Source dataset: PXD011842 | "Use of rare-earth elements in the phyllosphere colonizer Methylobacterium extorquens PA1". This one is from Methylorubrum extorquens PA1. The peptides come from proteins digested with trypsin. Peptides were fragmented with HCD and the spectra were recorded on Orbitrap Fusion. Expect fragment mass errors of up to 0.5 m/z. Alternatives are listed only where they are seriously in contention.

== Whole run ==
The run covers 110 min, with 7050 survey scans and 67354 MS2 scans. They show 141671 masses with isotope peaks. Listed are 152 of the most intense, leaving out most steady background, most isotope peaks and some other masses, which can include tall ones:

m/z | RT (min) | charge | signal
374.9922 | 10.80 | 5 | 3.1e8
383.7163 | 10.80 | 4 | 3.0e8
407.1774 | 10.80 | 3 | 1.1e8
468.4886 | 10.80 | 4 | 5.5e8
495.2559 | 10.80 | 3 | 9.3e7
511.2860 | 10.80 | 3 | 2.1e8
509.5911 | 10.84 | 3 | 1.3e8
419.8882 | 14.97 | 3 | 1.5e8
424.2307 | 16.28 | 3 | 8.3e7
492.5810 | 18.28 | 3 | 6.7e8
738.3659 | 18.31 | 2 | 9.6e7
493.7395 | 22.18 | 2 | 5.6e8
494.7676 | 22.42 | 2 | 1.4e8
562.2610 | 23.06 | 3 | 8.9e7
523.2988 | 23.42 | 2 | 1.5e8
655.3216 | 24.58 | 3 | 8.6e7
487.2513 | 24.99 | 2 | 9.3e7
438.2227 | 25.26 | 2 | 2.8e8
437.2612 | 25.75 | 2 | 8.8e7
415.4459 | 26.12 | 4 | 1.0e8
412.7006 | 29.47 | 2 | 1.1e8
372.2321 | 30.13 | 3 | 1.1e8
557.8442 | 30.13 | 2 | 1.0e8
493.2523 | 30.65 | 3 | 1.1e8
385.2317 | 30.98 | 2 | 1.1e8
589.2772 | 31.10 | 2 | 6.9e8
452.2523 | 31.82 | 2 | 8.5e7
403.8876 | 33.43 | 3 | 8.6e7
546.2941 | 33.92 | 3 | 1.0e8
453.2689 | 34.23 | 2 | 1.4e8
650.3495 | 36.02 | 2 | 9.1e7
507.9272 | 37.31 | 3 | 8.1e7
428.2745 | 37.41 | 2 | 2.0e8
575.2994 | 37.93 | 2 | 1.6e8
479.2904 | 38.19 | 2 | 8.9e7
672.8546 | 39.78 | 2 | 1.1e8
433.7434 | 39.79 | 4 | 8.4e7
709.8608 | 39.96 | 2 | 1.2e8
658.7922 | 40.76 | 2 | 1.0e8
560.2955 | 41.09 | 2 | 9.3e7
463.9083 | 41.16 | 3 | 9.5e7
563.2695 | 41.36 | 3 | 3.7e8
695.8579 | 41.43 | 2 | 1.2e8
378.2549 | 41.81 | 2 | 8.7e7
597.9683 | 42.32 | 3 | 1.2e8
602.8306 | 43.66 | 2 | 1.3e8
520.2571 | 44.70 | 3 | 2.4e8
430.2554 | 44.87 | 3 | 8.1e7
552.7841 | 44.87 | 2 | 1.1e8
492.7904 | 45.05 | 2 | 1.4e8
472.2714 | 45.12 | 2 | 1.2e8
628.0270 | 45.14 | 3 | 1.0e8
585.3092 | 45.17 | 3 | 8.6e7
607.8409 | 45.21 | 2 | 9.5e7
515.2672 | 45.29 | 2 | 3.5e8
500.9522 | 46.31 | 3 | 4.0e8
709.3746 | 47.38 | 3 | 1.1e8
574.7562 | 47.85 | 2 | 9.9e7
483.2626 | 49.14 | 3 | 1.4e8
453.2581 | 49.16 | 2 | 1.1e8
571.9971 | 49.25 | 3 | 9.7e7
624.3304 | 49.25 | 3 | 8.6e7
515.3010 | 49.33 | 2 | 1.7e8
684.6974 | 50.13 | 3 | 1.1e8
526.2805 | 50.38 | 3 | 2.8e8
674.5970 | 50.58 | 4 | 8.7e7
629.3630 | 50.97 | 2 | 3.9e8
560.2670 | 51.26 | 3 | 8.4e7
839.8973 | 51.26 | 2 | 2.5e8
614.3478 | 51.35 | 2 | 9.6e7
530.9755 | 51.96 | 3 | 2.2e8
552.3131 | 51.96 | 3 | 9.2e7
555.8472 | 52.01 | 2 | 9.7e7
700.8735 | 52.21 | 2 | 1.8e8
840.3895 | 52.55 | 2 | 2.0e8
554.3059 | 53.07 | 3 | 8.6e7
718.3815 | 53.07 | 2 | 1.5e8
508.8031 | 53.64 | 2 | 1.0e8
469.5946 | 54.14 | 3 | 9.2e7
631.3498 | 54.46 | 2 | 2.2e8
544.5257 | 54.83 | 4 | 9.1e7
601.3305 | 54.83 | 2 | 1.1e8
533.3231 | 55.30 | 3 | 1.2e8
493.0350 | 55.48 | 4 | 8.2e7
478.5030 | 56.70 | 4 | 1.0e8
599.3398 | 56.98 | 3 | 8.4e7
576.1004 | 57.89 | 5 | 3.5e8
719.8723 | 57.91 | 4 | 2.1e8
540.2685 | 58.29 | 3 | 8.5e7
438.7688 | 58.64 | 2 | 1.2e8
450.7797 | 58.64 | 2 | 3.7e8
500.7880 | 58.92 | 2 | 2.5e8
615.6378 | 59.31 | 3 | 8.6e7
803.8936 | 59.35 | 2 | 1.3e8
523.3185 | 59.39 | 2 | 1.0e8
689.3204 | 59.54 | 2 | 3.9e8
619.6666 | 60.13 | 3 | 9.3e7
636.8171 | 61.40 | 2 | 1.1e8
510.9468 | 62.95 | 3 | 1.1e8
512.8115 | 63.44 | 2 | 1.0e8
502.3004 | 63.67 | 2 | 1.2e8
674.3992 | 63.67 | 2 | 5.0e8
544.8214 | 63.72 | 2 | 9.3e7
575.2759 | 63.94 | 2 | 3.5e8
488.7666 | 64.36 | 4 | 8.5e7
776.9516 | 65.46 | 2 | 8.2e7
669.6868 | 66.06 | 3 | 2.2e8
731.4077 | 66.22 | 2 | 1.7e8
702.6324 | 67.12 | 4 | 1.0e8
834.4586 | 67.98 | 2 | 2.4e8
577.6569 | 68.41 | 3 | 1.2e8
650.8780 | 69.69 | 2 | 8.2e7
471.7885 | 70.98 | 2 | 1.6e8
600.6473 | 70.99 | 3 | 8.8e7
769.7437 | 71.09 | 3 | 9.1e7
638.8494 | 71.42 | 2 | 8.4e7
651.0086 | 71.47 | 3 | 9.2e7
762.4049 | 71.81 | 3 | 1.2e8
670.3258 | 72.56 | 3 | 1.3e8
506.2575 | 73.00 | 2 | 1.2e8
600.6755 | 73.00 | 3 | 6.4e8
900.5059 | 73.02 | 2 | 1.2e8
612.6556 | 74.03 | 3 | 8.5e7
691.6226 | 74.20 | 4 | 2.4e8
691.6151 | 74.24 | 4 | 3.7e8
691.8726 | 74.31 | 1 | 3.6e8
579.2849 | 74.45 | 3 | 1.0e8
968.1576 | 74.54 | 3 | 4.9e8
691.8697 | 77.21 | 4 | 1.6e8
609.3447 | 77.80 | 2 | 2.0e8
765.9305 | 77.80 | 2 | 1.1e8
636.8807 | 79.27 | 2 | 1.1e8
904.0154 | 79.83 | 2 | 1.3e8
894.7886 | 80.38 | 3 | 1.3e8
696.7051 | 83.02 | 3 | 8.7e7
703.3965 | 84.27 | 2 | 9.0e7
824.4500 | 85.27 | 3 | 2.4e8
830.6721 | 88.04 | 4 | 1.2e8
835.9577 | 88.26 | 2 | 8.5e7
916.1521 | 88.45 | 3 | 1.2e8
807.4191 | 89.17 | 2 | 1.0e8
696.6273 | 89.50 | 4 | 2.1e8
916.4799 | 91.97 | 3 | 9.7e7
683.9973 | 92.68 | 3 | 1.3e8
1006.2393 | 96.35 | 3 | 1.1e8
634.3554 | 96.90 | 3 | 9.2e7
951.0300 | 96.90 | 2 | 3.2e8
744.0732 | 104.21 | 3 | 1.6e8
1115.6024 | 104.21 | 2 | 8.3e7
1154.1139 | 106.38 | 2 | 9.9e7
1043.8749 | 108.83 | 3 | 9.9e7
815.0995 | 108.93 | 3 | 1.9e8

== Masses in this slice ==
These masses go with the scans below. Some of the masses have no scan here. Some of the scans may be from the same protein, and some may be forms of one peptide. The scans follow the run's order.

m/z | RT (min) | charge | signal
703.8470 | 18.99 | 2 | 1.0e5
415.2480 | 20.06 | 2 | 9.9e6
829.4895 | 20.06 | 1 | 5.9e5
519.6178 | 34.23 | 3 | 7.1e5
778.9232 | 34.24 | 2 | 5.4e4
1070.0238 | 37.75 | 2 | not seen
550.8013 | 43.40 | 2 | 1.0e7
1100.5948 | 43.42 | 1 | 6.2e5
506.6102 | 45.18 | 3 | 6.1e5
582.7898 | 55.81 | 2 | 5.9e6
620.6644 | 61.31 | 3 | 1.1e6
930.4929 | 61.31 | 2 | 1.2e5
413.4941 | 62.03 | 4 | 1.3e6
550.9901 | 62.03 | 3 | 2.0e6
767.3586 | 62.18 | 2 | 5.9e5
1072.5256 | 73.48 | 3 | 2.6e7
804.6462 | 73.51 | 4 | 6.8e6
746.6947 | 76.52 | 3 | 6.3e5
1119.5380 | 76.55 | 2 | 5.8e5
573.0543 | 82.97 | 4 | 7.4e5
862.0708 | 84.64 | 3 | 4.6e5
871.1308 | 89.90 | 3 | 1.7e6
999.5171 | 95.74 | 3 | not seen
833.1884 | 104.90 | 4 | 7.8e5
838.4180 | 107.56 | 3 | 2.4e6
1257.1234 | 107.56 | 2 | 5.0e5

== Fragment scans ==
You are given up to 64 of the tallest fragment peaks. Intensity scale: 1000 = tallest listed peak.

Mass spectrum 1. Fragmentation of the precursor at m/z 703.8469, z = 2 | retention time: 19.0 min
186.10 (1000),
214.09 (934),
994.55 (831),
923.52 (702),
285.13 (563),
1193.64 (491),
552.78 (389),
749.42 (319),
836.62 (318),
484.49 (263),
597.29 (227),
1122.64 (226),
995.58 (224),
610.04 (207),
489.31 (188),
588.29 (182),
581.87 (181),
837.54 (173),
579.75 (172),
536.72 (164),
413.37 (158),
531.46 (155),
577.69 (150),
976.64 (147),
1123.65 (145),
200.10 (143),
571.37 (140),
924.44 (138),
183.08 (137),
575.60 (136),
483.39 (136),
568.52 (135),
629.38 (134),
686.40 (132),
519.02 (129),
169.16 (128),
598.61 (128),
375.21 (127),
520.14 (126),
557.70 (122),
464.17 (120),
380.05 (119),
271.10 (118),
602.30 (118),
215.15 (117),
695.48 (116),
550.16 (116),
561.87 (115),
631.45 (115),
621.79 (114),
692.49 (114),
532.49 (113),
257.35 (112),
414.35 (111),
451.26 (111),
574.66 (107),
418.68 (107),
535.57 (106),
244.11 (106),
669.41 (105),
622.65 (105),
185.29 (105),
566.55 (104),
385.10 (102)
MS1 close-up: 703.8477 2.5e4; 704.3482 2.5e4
Fragment matches: a2 at 186.10 | b2 at 214.09 | y10 at 994.55 | y9 at 923.52 | b3 at 285.13 | y12 at 1193.64 | y7 at 749.42 | y8 at 836.62 | b5 at 484.49 | y11 at 1122.64 | y10 iso1 at 995.58 | y8 iso1 at 837.54 | b4 at 413.37 | y11 iso1 at 1123.65 | b6 at 571.37 | y9 iso1 at 924.44 | y3 at 375.21 | y11^2 at 561.87 | y6 at 692.49 | a3 at 257.35
Peptide matches: {"NVAQASSGTSEVTR": 0.99}
Source protein: Methyl-accepting chemotaxis sensory transducer (Mchl_0679, B7KZ71, Methylorubrum extorquens)

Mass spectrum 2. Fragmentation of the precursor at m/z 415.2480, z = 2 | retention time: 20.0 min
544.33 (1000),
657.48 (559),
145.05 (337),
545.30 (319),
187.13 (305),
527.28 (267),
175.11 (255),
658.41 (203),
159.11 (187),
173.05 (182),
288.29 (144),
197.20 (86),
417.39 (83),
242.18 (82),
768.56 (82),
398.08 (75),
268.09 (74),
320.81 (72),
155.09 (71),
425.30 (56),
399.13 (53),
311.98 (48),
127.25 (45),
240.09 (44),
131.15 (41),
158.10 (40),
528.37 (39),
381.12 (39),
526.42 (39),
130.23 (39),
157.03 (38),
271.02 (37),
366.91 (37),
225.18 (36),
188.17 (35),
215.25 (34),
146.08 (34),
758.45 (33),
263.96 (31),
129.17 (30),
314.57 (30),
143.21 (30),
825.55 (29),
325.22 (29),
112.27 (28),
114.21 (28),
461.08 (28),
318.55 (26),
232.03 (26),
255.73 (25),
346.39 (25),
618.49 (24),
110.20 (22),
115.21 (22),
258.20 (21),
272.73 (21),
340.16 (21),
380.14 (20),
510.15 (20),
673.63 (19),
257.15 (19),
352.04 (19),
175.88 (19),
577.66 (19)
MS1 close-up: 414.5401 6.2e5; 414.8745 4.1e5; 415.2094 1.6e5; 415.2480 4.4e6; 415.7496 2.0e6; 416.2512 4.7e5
Fragment matches: y4 at 544.33 | y5 at 657.48 | a2 at 145.05 | y4 iso1 at 545.30 | y4-NH3 at 527.28 | y1 at 175.11 | y5 iso1 at 658.41 | b2 at 173.05 | y2 at 288.29 | b3-H2O at 268.09 | b2-H2O at 155.09 | y1-NH3 at 158.10 | y4-NH3 iso1 at 528.37 | y6 at 758.45 | a3 at 258.20
Peptide matches: {"ATIQQIR": 0.99}
Source protein: Cytoplasmic protein (BK022_14780, A0A1S1P308, Methylorubrum extorquens)

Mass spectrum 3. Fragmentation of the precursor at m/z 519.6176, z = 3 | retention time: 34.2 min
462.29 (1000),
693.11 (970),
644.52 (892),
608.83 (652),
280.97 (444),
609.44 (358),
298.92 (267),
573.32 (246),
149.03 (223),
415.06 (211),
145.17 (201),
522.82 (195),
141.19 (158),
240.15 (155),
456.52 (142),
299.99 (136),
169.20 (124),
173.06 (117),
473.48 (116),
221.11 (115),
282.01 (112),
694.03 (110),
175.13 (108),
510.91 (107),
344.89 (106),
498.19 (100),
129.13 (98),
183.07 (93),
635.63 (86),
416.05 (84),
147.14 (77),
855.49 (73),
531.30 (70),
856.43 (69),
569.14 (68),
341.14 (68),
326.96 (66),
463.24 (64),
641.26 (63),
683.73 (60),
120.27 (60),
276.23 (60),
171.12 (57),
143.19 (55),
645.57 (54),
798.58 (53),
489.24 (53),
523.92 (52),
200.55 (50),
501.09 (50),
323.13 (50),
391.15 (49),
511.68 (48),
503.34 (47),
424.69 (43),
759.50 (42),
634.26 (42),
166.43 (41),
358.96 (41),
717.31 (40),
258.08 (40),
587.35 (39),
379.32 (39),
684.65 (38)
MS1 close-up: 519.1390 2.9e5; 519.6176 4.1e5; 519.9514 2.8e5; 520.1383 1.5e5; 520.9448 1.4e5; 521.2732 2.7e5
Fragment matches: y13^3 at 462.29 | y13^2 at 693.11 | y12^2 at 644.52 | y11^2 at 608.83 | y10^2 at 573.32 | a2 at 145.17 | y9^2 at 522.82 | b2 at 173.06 | y8^2 at 473.48 | y1 at 175.13 | y4 at 531.30 | b4 at 341.14 | b9 at 798.58 | b4-H2O at 323.13 | y6 at 759.50
Peptide matches: {"TAPAATVSVVEAERR": 0.99}
Source protein: Efflux transporter, RND family, MFP subunit (Mchl_0429, B7L087, Methylorubrum extorquens)

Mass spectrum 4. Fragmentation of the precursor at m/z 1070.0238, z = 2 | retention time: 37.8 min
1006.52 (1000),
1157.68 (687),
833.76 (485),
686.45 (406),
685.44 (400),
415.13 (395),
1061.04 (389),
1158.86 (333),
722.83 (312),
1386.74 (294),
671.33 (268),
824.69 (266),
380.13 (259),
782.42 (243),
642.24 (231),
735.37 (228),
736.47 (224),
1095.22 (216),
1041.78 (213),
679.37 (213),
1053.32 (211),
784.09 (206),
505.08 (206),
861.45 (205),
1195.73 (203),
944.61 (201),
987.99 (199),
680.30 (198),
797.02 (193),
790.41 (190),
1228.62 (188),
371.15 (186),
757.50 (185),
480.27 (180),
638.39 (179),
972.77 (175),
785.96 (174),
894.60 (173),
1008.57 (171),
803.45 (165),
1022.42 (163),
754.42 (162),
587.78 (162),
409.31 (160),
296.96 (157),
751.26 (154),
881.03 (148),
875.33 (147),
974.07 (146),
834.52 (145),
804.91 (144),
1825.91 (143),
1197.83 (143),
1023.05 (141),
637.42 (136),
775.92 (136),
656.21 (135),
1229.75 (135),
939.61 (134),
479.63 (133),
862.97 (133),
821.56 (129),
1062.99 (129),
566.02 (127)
Fragment matches: y12 at 1157.68 | b4 at 415.13 | p-H2O^2 at 1061.04 | y12 iso1 at 1158.86 | y15 at 1386.74 | b8-H2O at 735.37 | y5 at 505.08 | y13 at 1228.62 | b10-NH3 at 894.60 | b3-NH3 at 296.96 | y20 at 1825.91 | b7-NH3 at 637.42 | y13 iso1 at 1229.75 | y19^2 at 862.97
Peptide matches: {"QGQTPAAVSAAPSPQATADAGSR": 0.90}
Source protein: Efflux transporter, RND family, MFP subunit (Mchl_0429, B7L087, Methylorubrum extorquens)

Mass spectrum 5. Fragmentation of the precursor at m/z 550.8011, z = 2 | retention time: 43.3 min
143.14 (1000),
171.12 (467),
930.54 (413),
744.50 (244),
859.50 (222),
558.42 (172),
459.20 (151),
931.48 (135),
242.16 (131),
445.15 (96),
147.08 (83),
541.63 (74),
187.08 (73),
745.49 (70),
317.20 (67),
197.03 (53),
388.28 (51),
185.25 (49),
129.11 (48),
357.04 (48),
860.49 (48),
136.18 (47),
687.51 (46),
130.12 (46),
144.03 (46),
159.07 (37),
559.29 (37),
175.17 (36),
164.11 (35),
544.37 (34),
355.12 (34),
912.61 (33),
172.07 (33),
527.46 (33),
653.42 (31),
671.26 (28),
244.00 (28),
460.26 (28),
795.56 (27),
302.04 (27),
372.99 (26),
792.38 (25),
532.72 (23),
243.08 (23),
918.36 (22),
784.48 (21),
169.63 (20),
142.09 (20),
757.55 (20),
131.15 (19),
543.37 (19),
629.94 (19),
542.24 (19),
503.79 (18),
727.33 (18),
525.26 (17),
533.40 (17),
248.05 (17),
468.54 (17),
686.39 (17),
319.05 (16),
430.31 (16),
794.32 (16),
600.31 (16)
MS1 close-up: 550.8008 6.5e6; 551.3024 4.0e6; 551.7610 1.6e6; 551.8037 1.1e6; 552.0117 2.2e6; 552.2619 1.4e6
Fragment matches: a2 at 143.14 | b2 at 171.12 | y10 at 930.54 | y8 at 744.50 | y9 at 859.50 | y6 at 558.42 | y5 at 459.20 | y10 iso1 at 931.48 | b3 at 242.16 | y1 at 147.08 | y8 iso1 at 745.49 | y3 at 317.20 | y4 at 388.28 | y1-H2O at 129.11 | y9 iso1 at 860.49 | y7 at 687.51 | y6 iso1 at 559.29 | y5 iso1 at 460.26 | b9 at 784.48 | b6-H2O at 525.26
Peptide matches: {"GIADGEVAAGIK": 0.99}
Source protein: Cytoplasmic protein (BK022_14780, A0A1S1P308, Methylorubrum extorquens)

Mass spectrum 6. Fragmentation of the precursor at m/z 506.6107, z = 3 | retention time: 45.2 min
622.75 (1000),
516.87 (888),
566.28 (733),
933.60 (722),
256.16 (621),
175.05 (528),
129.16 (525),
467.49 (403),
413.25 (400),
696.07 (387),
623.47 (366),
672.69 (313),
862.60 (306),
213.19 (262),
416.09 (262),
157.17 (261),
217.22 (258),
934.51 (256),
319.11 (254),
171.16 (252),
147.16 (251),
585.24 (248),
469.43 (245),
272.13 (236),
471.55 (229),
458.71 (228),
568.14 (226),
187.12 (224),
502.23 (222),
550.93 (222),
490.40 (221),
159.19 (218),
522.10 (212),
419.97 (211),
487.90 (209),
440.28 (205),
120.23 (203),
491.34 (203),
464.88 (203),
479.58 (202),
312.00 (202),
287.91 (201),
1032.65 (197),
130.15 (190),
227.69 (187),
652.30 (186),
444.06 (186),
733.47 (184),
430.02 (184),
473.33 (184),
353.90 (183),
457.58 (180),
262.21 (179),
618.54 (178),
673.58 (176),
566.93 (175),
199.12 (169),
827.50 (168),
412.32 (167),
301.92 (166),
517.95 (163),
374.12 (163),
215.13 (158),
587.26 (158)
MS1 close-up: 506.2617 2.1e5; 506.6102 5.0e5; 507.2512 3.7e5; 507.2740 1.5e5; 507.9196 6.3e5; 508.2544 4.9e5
Fragment matches: y11^2 at 622.75 | y9^2 at 516.87 | y10^2 at 566.28 | y8 at 933.60 | b3-H2O at 256.16 | y1 or b2 at 175.05 | y8^2 at 467.49 | y12^2 or b13^2 at 672.69 | y7 at 862.60 | y1-H2O or b2-H2O at 157.17 | y8 iso1 at 934.51 | b6 at 585.24 | y4 at 490.40 | y8^3 at 312.00 | y9 at 1032.65 | y6 at 733.47 | y2 at 262.21 | y3-NH3 at 374.12
Peptide matches: {"SSVLVVAEDKVESR": 0.99}
Source protein: Efflux transporter, RND family, MFP subunit (Mchl_0429, B7L087, Methylorubrum extorquens)

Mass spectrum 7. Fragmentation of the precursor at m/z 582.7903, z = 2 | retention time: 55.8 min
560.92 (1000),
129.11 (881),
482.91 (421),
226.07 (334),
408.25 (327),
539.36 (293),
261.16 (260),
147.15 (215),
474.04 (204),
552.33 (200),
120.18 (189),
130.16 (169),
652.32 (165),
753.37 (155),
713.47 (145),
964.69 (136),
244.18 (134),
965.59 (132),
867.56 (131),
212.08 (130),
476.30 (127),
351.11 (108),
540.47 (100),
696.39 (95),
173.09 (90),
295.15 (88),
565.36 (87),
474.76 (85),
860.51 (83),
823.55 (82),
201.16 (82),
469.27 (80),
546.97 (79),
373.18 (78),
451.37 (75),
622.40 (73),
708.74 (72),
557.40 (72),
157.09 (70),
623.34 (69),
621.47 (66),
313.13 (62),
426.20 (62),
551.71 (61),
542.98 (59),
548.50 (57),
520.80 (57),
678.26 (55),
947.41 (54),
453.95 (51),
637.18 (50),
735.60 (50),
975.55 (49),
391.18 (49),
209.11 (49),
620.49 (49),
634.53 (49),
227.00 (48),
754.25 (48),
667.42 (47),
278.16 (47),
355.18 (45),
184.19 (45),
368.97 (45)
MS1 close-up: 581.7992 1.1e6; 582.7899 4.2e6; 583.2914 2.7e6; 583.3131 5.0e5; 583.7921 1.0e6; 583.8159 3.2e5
Fragment matches: no assignments
Peptide matches: unidentified

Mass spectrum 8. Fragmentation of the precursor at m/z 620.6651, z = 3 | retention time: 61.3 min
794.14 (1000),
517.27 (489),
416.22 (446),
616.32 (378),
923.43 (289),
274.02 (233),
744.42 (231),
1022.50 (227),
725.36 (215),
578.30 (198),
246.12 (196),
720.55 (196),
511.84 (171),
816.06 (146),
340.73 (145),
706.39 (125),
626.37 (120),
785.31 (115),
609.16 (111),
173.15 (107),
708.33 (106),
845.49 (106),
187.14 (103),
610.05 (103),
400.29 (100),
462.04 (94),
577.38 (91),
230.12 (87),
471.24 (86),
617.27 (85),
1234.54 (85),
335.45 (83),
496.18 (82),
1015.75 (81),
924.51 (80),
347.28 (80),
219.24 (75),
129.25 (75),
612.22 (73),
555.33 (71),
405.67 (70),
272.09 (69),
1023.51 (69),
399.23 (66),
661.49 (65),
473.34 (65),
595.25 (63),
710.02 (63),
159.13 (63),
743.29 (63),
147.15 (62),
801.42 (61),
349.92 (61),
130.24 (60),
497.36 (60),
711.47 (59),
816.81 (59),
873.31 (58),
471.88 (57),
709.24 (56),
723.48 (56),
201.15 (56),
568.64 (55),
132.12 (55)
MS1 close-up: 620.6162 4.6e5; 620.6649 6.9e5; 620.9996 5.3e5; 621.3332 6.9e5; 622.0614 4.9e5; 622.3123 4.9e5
Fragment matches: y15^2 at 794.14 | y5 at 517.27 | y4 at 416.22 | y6 at 616.32 | b2 at 274.02 | y8 at 744.42 | y12^2 or b10-H2O^2 at 578.30 | a2 at 246.12 | y14^2 at 720.55 | b5 at 706.39 | y9 at 845.49 | y6 iso1 at 617.27 | y4-NH3 at 399.23 | Imm-W at 159.13 | y14-H2O^2 at 711.47
Peptide matches: {"SWFERPLVTGAVTPSGR": 0.99}
Source protein: Phospholipid N-methyltransferase (pmtA, A0A2N9AQ23, Methylorubrum extorquens)

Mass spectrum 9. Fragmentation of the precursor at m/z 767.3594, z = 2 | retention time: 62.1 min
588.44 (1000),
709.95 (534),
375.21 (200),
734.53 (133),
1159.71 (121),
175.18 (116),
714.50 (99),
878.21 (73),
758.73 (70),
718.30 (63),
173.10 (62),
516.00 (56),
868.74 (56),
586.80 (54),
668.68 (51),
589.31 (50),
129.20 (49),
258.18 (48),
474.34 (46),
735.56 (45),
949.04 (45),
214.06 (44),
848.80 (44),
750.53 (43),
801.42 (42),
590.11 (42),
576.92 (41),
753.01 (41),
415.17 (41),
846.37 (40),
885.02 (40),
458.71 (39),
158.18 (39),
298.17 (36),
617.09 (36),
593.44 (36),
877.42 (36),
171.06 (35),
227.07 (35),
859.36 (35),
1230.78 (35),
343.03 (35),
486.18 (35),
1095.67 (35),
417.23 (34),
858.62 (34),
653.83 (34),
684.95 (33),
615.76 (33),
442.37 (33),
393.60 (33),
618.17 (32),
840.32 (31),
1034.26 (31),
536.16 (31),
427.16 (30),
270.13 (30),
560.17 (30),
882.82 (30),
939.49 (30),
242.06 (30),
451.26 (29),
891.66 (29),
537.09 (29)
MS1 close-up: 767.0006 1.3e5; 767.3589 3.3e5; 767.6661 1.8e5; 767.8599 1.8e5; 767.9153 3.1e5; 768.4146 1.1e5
Fragment matches: y9^2 at 588.44 | y12^2 at 709.95 | y3 at 375.21 | y6 at 734.53 | b10 at 1159.71 | y1 at 175.18 | b2 at 173.10 | y6 iso1 at 735.56 | y1-NH3 at 158.18 | y7^2 at 417.23
Peptide matches: {"DGADWRVPFDAER": 0.85, "none of these": 0.15}
Source protein: DNA-directed RNA polymerase subunit beta (rpoB, A9W8N8, Methylorubrum extorquens)

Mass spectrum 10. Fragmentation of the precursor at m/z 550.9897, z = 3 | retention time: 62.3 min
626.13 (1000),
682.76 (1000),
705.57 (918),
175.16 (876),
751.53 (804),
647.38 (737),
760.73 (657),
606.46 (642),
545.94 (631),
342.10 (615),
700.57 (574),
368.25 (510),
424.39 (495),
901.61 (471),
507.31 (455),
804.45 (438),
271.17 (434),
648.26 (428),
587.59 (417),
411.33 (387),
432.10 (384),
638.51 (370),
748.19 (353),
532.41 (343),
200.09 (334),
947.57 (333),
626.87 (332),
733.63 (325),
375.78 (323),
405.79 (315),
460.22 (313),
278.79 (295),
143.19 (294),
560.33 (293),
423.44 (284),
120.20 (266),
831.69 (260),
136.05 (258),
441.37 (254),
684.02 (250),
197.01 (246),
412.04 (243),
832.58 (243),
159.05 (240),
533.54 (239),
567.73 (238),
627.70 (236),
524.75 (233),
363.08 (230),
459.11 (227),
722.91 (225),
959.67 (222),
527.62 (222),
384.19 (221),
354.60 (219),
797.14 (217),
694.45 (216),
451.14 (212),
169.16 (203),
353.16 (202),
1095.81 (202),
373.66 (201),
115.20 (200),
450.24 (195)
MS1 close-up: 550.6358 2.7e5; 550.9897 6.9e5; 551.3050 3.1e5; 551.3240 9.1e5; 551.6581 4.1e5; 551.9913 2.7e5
Fragment matches: b10^2 at 626.13 | b11^2 at 682.76 | y1 at 175.16 | y5 at 700.57 | y4 at 587.59 | y12^2 at 748.19 | y10^2 at 626.87 | b4^2 at 278.79 | b2^2 at 143.19 | y11^2 at 684.02 | Imm-W at 159.05 | b6^2 at 384.19 | y9 at 1095.81
Peptide matches: {"RQDRPNAILWLIR": 0.99}
Source protein: Cytoplasmic protein (BK022_14780, A0A1S1P308, Methylorubrum extorquens)

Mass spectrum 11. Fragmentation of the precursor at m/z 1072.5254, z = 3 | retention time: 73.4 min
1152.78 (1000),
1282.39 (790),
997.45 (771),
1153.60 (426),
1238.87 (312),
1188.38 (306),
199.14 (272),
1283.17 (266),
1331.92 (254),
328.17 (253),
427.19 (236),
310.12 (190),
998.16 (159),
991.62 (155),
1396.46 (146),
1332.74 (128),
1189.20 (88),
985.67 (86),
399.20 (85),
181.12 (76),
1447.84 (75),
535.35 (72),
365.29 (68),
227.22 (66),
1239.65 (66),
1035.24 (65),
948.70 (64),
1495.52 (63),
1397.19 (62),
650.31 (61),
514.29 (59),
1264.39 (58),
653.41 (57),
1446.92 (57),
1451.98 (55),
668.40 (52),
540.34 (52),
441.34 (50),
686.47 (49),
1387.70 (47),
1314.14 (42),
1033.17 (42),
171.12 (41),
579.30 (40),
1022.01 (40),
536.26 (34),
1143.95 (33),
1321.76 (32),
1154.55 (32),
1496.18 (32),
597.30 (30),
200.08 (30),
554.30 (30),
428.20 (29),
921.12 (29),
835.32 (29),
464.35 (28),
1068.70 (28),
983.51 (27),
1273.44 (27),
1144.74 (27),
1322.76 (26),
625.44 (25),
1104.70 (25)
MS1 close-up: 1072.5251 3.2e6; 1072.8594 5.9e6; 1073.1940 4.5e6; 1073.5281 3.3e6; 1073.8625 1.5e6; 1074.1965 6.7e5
Fragment matches: y21^2 at 1152.78 | y24^2 at 1282.39 | y17^2 or y28^3 at 997.45 | y23^2 at 1238.87 | y22^2 at 1188.38 | a2 at 199.14 | y25^2 at 1331.92 | b10-H2O at 991.62 | y26^2 at 1396.46 | y5 at 535.35 | y3 at 365.29 | b2 at 227.22 | y28^2 at 1495.52 | y6 at 650.31 | b6 at 653.41 | y27^2 at 1446.92 | y18^2 at 1033.17 | y12 at 1321.76 | b5 at 554.30 | y8 at 835.32 | y4 at 464.35 | y12 iso1 at 1322.76 | a6 at 625.44
Peptide matches: {"LLPTEVSTAPAAAEREEEEEDLNADAVFAK": 0.98}
Source protein: Cytoplasmic protein (BK022_14780, A0A1S1P308, Methylorubrum extorquens)

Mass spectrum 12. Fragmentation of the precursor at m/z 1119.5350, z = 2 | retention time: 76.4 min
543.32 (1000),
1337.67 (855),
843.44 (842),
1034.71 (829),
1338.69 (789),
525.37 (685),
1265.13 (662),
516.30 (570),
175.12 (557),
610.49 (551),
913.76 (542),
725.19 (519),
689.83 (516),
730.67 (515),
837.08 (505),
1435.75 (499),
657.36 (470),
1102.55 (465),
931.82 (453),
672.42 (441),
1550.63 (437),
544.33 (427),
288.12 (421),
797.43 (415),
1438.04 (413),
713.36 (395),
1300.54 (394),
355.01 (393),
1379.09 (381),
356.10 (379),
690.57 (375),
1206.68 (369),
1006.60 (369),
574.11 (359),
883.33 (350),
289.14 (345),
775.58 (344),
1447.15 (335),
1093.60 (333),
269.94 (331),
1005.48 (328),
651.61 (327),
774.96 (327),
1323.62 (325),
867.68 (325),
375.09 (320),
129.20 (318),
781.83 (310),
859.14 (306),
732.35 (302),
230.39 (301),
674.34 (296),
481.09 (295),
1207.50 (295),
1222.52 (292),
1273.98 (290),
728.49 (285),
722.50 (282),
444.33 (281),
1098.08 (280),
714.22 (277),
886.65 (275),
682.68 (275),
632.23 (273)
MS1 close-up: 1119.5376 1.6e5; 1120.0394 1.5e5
Fragment matches: y5 or b6 at 543.32 | y19^2 at 1034.71 | y1 at 175.12 | y13 at 1435.75 | y6 at 657.36 | y2 at 288.12 | y9 at 1005.48 | y14^2 at 774.96 | y3 at 375.09 | y7 at 728.49 | a5 at 444.33
Peptide matches: {"IGDGEAFLVDESYNANPASIR": 0.99}
Source protein: UDP-N-acetylmuramoyl-tripeptide--D-alanyl-D-alanine ligase (murF, A0AAX3WEB3, Methylorubrum extorquens)

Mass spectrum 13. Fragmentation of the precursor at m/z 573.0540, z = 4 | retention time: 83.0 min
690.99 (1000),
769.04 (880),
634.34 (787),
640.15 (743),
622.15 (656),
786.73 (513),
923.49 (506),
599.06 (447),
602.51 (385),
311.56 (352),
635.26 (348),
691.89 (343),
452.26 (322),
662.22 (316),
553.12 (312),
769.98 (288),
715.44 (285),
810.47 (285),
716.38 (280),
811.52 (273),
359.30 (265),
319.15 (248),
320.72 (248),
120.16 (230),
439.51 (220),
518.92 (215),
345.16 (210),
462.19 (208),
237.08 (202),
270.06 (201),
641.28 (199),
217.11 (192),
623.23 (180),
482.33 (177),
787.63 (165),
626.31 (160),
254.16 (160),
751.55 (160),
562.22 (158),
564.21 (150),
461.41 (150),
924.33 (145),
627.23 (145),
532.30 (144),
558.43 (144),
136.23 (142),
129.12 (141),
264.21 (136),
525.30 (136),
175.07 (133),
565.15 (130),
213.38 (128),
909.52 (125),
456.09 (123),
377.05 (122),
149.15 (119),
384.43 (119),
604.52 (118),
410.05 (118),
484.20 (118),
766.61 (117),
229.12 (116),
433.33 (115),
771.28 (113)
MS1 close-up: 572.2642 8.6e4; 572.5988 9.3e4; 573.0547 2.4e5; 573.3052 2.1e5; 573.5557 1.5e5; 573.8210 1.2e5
Fragment matches: y13^2 at 690.99 | y15^2 at 769.04 | y12^2 at 634.34 | b6 at 640.15 | y8 at 786.73 | y9 at 923.49 | y11^2 at 599.06 | y6 at 602.51 | b5 at 553.12 | y7 at 715.44 | b8 at 810.47 | y3 at 359.30 | b6^2 at 320.72 | y10^2 at 518.92 | b2 at 237.08 | b6 iso1 at 641.28 | y8 iso1 at 787.63 | y9 iso1 at 924.33 | y1 at 175.07 | b9 at 909.52
Peptide matches: {"HVAMNSLGVLAC[+57.0215]IHALGADLAR": 0.99}
Source protein: UDP-N-acetylmuramoyl-tripeptide--D-alanyl-D-alanine ligase (murF, A0AAX3WEB3, Methylorubrum extorquens)

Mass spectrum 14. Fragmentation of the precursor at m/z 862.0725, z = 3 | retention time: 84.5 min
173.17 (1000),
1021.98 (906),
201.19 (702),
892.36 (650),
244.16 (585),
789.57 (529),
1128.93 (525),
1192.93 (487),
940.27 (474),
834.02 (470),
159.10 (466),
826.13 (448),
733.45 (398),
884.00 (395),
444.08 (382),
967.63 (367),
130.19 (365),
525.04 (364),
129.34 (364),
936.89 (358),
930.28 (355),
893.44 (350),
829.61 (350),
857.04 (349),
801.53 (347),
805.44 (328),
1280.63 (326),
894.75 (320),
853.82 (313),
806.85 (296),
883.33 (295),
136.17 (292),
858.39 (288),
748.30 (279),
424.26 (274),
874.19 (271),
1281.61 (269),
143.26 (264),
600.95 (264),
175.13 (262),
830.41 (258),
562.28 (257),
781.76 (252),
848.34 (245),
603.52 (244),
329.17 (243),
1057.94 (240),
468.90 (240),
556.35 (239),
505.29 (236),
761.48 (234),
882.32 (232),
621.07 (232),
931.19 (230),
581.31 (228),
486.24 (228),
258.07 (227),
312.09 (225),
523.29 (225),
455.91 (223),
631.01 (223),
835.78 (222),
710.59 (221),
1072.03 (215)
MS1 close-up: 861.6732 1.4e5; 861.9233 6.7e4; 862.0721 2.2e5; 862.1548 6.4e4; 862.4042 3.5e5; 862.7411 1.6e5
Fragment matches: a2 at 173.17 | b2 at 201.19 | y8 at 892.36 | y19^2 at 1128.93 | y20^2 at 1192.93 | y16^2 at 940.27 | Imm-W at 159.10 | y14^2 at 826.13 | b4 at 444.08 | y8 iso1 at 893.44 | y7 at 805.44 | y11 at 1280.63 | y15^2 at 883.33 | Imm-Y at 136.17 | y11 iso1 at 1281.61 | y1 at 175.13 | b3 at 329.17 | y4 at 505.29 | y13^2 at 761.48 | b3-NH3 at 312.09 | b12^2 at 710.59
Peptide matches: {"SLQDVYLDELKDSWSANDQMAR": 0.99}
Source protein: Ferritin-like domain-containing protein (KEC54_06445, A0A1P8QJF5, Methylorubrum extorquens)

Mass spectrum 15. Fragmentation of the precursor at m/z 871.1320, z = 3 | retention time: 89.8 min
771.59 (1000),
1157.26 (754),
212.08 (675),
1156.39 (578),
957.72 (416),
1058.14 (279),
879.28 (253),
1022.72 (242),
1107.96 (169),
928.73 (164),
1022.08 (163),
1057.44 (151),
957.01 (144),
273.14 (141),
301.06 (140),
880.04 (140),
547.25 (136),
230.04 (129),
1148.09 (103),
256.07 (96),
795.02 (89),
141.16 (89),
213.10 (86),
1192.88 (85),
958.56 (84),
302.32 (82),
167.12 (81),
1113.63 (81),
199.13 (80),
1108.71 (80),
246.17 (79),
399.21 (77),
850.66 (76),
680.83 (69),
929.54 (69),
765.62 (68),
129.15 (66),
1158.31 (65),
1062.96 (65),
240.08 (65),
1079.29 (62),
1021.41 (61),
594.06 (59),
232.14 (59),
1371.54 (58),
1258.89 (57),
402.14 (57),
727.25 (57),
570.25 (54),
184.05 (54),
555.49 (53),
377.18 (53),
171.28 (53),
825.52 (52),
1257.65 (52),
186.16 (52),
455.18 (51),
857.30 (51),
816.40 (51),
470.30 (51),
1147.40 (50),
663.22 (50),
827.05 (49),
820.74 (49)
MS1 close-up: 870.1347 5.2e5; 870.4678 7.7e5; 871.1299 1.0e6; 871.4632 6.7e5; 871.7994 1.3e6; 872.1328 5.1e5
Fragment matches: b3-H2O at 212.08 | y23^2 at 1156.39 | y17^2 at 879.28 | y22^2 at 1107.96 | y18^2 at 928.73 | y21^2 at 1057.44 | y19^2 at 957.01 | a4 at 273.14 | b4 at 301.06 | y5 at 547.25 | b3 at 230.04 | y24^3 at 795.02 | y2 at 246.17 | y1-H2O at 129.15 | y20^2 at 1021.41 | y11^2 at 594.06 | b7 at 570.25 | y3 at 377.18 | y12 at 1257.65 | y8 at 816.40
Peptide matches: {"GTAAPTAEGVTDAVLATLRPGDAVMVK": 0.99}
Source protein: UDP-N-acetylmuramoyl-tripeptide--D-alanyl-D-alanine ligase (murF, A0AAX3WEB3, Methylorubrum extorquens)

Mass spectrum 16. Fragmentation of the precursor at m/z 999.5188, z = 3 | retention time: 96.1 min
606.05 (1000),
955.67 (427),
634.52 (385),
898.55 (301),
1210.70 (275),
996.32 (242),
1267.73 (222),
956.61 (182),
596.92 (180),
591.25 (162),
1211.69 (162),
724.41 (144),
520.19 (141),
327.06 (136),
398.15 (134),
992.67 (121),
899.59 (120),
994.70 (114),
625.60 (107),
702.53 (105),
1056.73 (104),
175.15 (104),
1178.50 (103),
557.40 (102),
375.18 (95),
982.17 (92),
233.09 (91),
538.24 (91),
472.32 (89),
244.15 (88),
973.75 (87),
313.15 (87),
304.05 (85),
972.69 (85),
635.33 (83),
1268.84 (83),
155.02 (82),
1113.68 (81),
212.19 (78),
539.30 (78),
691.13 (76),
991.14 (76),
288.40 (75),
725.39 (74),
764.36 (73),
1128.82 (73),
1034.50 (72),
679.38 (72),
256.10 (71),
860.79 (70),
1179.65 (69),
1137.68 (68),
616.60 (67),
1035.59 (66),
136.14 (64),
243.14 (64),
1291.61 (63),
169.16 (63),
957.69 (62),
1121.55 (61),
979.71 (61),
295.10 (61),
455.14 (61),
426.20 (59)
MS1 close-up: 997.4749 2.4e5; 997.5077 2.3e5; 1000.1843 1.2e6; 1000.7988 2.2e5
Fragment matches: y12^2 at 606.05 | y9 at 955.67 | y13^2 at 634.52 | y8 at 898.55 | y12 at 1210.70 | y13 at 1267.73 | y9 iso1 at 956.61 | b6-H2O at 591.25 | y12 iso1 at 1211.69 | b7 at 724.41 | b5-H2O at 520.19 | y8 iso1 at 899.59 | y6 at 702.53 | y10 at 1056.73 | y1 at 175.15 | b12 at 1178.50 | y11^2 at 557.40 | b4 at 375.18 | y20^2 at 982.17 | b2 at 233.09 | b5 at 538.24 | y4 at 472.32 | b3 at 304.05 | y13 iso1 at 1268.84 | y11 at 1113.68 | y14^2 at 691.13 | b7 iso1 at 725.39 | b10 at 1034.50 | b12 iso1 at 1179.65 | Imm-Y at 136.14 | b11 at 1121.55
Peptide matches: {"TMAAYADPNVSGPVIELGPGTGPVTEALIR": 0.99}
Source protein: Phospholipid N-methyltransferase (pmtA, A0A2N9AQ23, Methylorubrum extorquens)

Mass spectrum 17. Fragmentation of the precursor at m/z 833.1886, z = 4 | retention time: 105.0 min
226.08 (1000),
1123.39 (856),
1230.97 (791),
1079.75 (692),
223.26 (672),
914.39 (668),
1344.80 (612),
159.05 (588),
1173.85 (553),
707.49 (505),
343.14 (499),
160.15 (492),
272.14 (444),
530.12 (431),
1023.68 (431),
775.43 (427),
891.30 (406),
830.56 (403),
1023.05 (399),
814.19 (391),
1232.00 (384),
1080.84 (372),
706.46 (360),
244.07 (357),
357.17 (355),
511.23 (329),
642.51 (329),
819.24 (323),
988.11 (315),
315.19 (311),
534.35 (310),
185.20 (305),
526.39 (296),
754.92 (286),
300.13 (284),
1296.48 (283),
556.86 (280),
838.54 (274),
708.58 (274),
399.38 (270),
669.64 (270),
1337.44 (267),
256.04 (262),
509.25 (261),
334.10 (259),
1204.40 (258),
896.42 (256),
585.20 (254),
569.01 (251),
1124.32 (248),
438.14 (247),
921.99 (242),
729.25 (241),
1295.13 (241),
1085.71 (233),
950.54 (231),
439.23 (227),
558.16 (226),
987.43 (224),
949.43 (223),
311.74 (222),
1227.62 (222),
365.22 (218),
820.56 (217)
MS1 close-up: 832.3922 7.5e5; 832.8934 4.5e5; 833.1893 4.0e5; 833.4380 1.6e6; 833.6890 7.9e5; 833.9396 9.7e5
Fragment matches: b3-H2O at 226.08 | y9 or y19^2 at 1123.39 | y21^2 at 1230.97 | y18^2 at 1079.75 | y15^2 at 914.39 | y23^2 at 1344.80 | Imm-W at 159.05 | y20^2 at 1173.85 | b4 at 343.14 | y17^2 at 1023.05 | b3 at 244.07 | b5-H2O at 511.23 | b6 at 642.51 | y5 at 585.20 | y22^2 at 1295.13 | b10 at 1085.71 | y16^2 at 987.43
Peptide matches: {"ATAVWLVENTSLAFEQIADFC[+57.0215]KLHPLEVK": 0.99}
Source protein: Cytoplasmic protein (BK022_14780, A0A1S1P308, Methylorubrum extorquens)

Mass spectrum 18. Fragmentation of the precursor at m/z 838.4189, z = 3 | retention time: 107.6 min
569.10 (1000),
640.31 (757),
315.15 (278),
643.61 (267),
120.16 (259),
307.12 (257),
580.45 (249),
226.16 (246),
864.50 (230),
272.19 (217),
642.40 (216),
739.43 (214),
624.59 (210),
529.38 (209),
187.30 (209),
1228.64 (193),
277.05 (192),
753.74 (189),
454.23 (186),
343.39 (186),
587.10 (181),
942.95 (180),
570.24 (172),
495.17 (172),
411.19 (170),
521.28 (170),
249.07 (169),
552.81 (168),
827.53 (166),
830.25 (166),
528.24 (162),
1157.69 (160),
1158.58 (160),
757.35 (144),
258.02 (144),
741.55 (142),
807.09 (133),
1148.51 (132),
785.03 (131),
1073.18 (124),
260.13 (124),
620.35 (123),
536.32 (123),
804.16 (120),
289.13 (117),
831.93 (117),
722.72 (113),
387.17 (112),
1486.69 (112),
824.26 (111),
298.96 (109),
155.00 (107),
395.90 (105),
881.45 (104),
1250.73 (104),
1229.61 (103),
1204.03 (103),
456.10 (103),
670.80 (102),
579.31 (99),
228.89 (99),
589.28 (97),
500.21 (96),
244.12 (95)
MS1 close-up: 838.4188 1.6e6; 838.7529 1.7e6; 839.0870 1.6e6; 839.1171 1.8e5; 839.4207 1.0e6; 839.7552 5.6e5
Against scan 17, this peptide measures about 816.49 Da lighter. Shared peaks include that scan's b3, b4 and b6. Moved by the same mass, divided by the ion's charge: that scan's y16^2 to 579.31 (y9^2 here).
Fragment matches: y4 at 569.10 | y5 at 640.31 | b12^2 at 643.61 | Imm-F at 120.16 | y2 at 307.12 | b3-H2O at 226.16 | y7-NH3 at 864.50 | b6 at 642.40 | b5 at 529.38 | y10 at 1228.64 | y3 at 454.23 | b4 at 343.39 | b11^2 at 587.10 | y4 iso1 at 570.24 | y9 at 1157.69 | b7 at 741.55 | y2-H2O at 289.13 | y7 at 881.45 | y10 iso1 at 1229.61 | y9^2 at 579.31 | b3 at 244.12
Peptide matches: {"ATAVWLVENTSLAFEQIADFC[+57.0215]K": 0.99}
Source protein: Cytoplasmic protein (BK022_14780, A0A1S1P308, Methylorubrum extorquens)

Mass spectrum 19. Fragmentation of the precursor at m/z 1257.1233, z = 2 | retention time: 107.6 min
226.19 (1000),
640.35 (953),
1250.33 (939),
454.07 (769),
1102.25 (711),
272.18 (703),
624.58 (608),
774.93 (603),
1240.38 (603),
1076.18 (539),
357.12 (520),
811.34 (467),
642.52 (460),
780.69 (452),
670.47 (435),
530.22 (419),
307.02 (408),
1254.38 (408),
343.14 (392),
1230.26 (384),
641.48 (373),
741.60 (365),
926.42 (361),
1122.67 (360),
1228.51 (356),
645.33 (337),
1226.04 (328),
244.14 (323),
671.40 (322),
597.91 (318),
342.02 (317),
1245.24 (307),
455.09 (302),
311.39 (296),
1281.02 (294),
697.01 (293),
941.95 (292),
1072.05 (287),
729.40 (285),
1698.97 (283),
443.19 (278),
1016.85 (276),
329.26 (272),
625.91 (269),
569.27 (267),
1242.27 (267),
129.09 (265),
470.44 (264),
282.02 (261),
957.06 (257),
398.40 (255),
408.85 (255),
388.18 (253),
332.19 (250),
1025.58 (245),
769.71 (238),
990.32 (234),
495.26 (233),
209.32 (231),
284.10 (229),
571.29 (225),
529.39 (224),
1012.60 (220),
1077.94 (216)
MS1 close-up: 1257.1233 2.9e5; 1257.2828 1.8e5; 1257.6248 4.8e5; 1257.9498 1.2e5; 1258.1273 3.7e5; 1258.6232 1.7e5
The same neutral mass as scan 18, in a different charge state and at about the same time. The peaks in common include that scan's b5, b6, b7, y2, y3, y4, y5 and y10.
Fragment matches: b3-H2O at 226.19 | y5 at 640.35 | y3 at 454.07 | b6 at 642.52 | y2 at 307.02 | b4 at 343.14 | y5 iso1 at 641.48 | b7 at 741.60 | y10 at 1228.51 | b3 at 244.14 | y3 iso1 at 455.09 | y4 at 569.27 | y1-H2O at 129.09 | b5 at 529.39
Peptide matches: {"ATAVWLVENTSLAFEQIADFC[+57.0215]K": 0.99}
Source protein: Cytoplasmic protein (BK022_14780, A0A1S1P308, Methylorubrum extorquens)

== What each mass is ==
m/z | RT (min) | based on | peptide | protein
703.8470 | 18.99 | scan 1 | NVAQASSGTSEVTR | Methyl-accepting chemotaxis sensory transducer (B7KZ71)
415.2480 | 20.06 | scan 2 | ATIQQIR | Cytoplasmic protein (A0A1S1P308)
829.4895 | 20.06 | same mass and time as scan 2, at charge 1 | ATIQQIR | Cytoplasmic protein (A0A1S1P308)
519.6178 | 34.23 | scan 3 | TAPAATVSVVEAERR | Efflux transporter, RND family, MFP subunit (B7L087)
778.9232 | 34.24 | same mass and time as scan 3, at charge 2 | TAPAATVSVVEAERR | Efflux transporter, RND family, MFP subunit (B7L087)
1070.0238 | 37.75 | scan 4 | QGQTPAAVSAAPSPQATADAGSR | Efflux transporter, RND family, MFP subunit (B7L087)
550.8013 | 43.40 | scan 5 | GIADGEVAAGIK | Cytoplasmic protein (A0A1S1P308)
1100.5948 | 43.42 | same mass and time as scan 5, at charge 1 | GIADGEVAAGIK | Cytoplasmic protein (A0A1S1P308)
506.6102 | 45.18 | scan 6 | SSVLVVAEDKVESR | Efflux transporter, RND family, MFP subunit (B7L087)
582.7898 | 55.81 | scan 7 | unlabelled | -
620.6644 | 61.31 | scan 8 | SWFERPLVTGAVTPSGR | pmtA
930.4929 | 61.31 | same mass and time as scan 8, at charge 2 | SWFERPLVTGAVTPSGR | pmtA
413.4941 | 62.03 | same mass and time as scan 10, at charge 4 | RQDRPNAILWLIR | Cytoplasmic protein (A0A1S1P308)
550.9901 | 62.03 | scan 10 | RQDRPNAILWLIR | Cytoplasmic protein (A0A1S1P308)
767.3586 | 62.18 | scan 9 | DGADWRVPFDAER | rpoB
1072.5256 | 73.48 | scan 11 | LLPTEVSTAPAAAEREEEEEDLNADAVFAK | Cytoplasmic protein (A0A1S1P308)
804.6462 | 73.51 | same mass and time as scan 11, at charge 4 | LLPTEVSTAPAAAEREEEEEDLNADAVFAK | Cytoplasmic protein (A0A1S1P308)
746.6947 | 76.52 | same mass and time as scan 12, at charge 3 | IGDGEAFLVDESYNANPASIR | murF
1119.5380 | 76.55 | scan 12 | IGDGEAFLVDESYNANPASIR | murF
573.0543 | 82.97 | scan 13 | HVAMNSLGVLAC[+57.0215]IHALGADLAR | murF
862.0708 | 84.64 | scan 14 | SLQDVYLDELKDSWSANDQMAR | Ferritin-like domain-containing protein (A0A1P8QJF5)
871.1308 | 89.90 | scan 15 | GTAAPTAEGVTDAVLATLRPGDAVMVK | murF
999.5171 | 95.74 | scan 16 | TMAAYADPNVSGPVIELGPGTGPVTEALIR | pmtA
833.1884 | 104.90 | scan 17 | ATAVWLVENTSLAFEQIADFC[+57.0215]KLHPLEVK | Cytoplasmic protein (A0A1S1P308)
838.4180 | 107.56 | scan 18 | ATAVWLVENTSLAFEQIADFC[+57.0215]K | Cytoplasmic protein (A0A1S1P308)
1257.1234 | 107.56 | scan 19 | ATAVWLVENTSLAFEQIADFC[+57.0215]K | Cytoplasmic protein (A0A1S1P308)

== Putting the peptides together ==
- Scans 2, 5, 10, 11, 17, 18 and 19: 6 peptides of Cytoplasmic protein (BK022_14780, A0A1S1P308, Methylorubrum extorquens). These scans cover residues 10-50, 103-115, 134-140 and 189-218 of its 232 residues.
- Scans 3, 4 and 6: 3 peptides of Efflux transporter, RND family, MFP subunit (Mchl_0429, B7L087, Methylorubrum extorquens). These scans cover residues 33-47, 332-345 and 391-413 of its 413 residues.
- Scans 8 and 16: 2 peptides of Phospholipid N-methyltransferase (pmtA, A0A2N9AQ23, Methylorubrum extorquens). These scans cover residues 34-50 and 55-84 of its 218 residues.
- Scans 12, 13 and 15: 3 peptides of UDP-N-acetylmuramoyl-tripeptide--D-alanyl-D-alanine ligase (murF, A0AAX3WEB3, Methylorubrum extorquens). These scans cover residues 295-316, 338-358 and 428-454 of its 487 residues.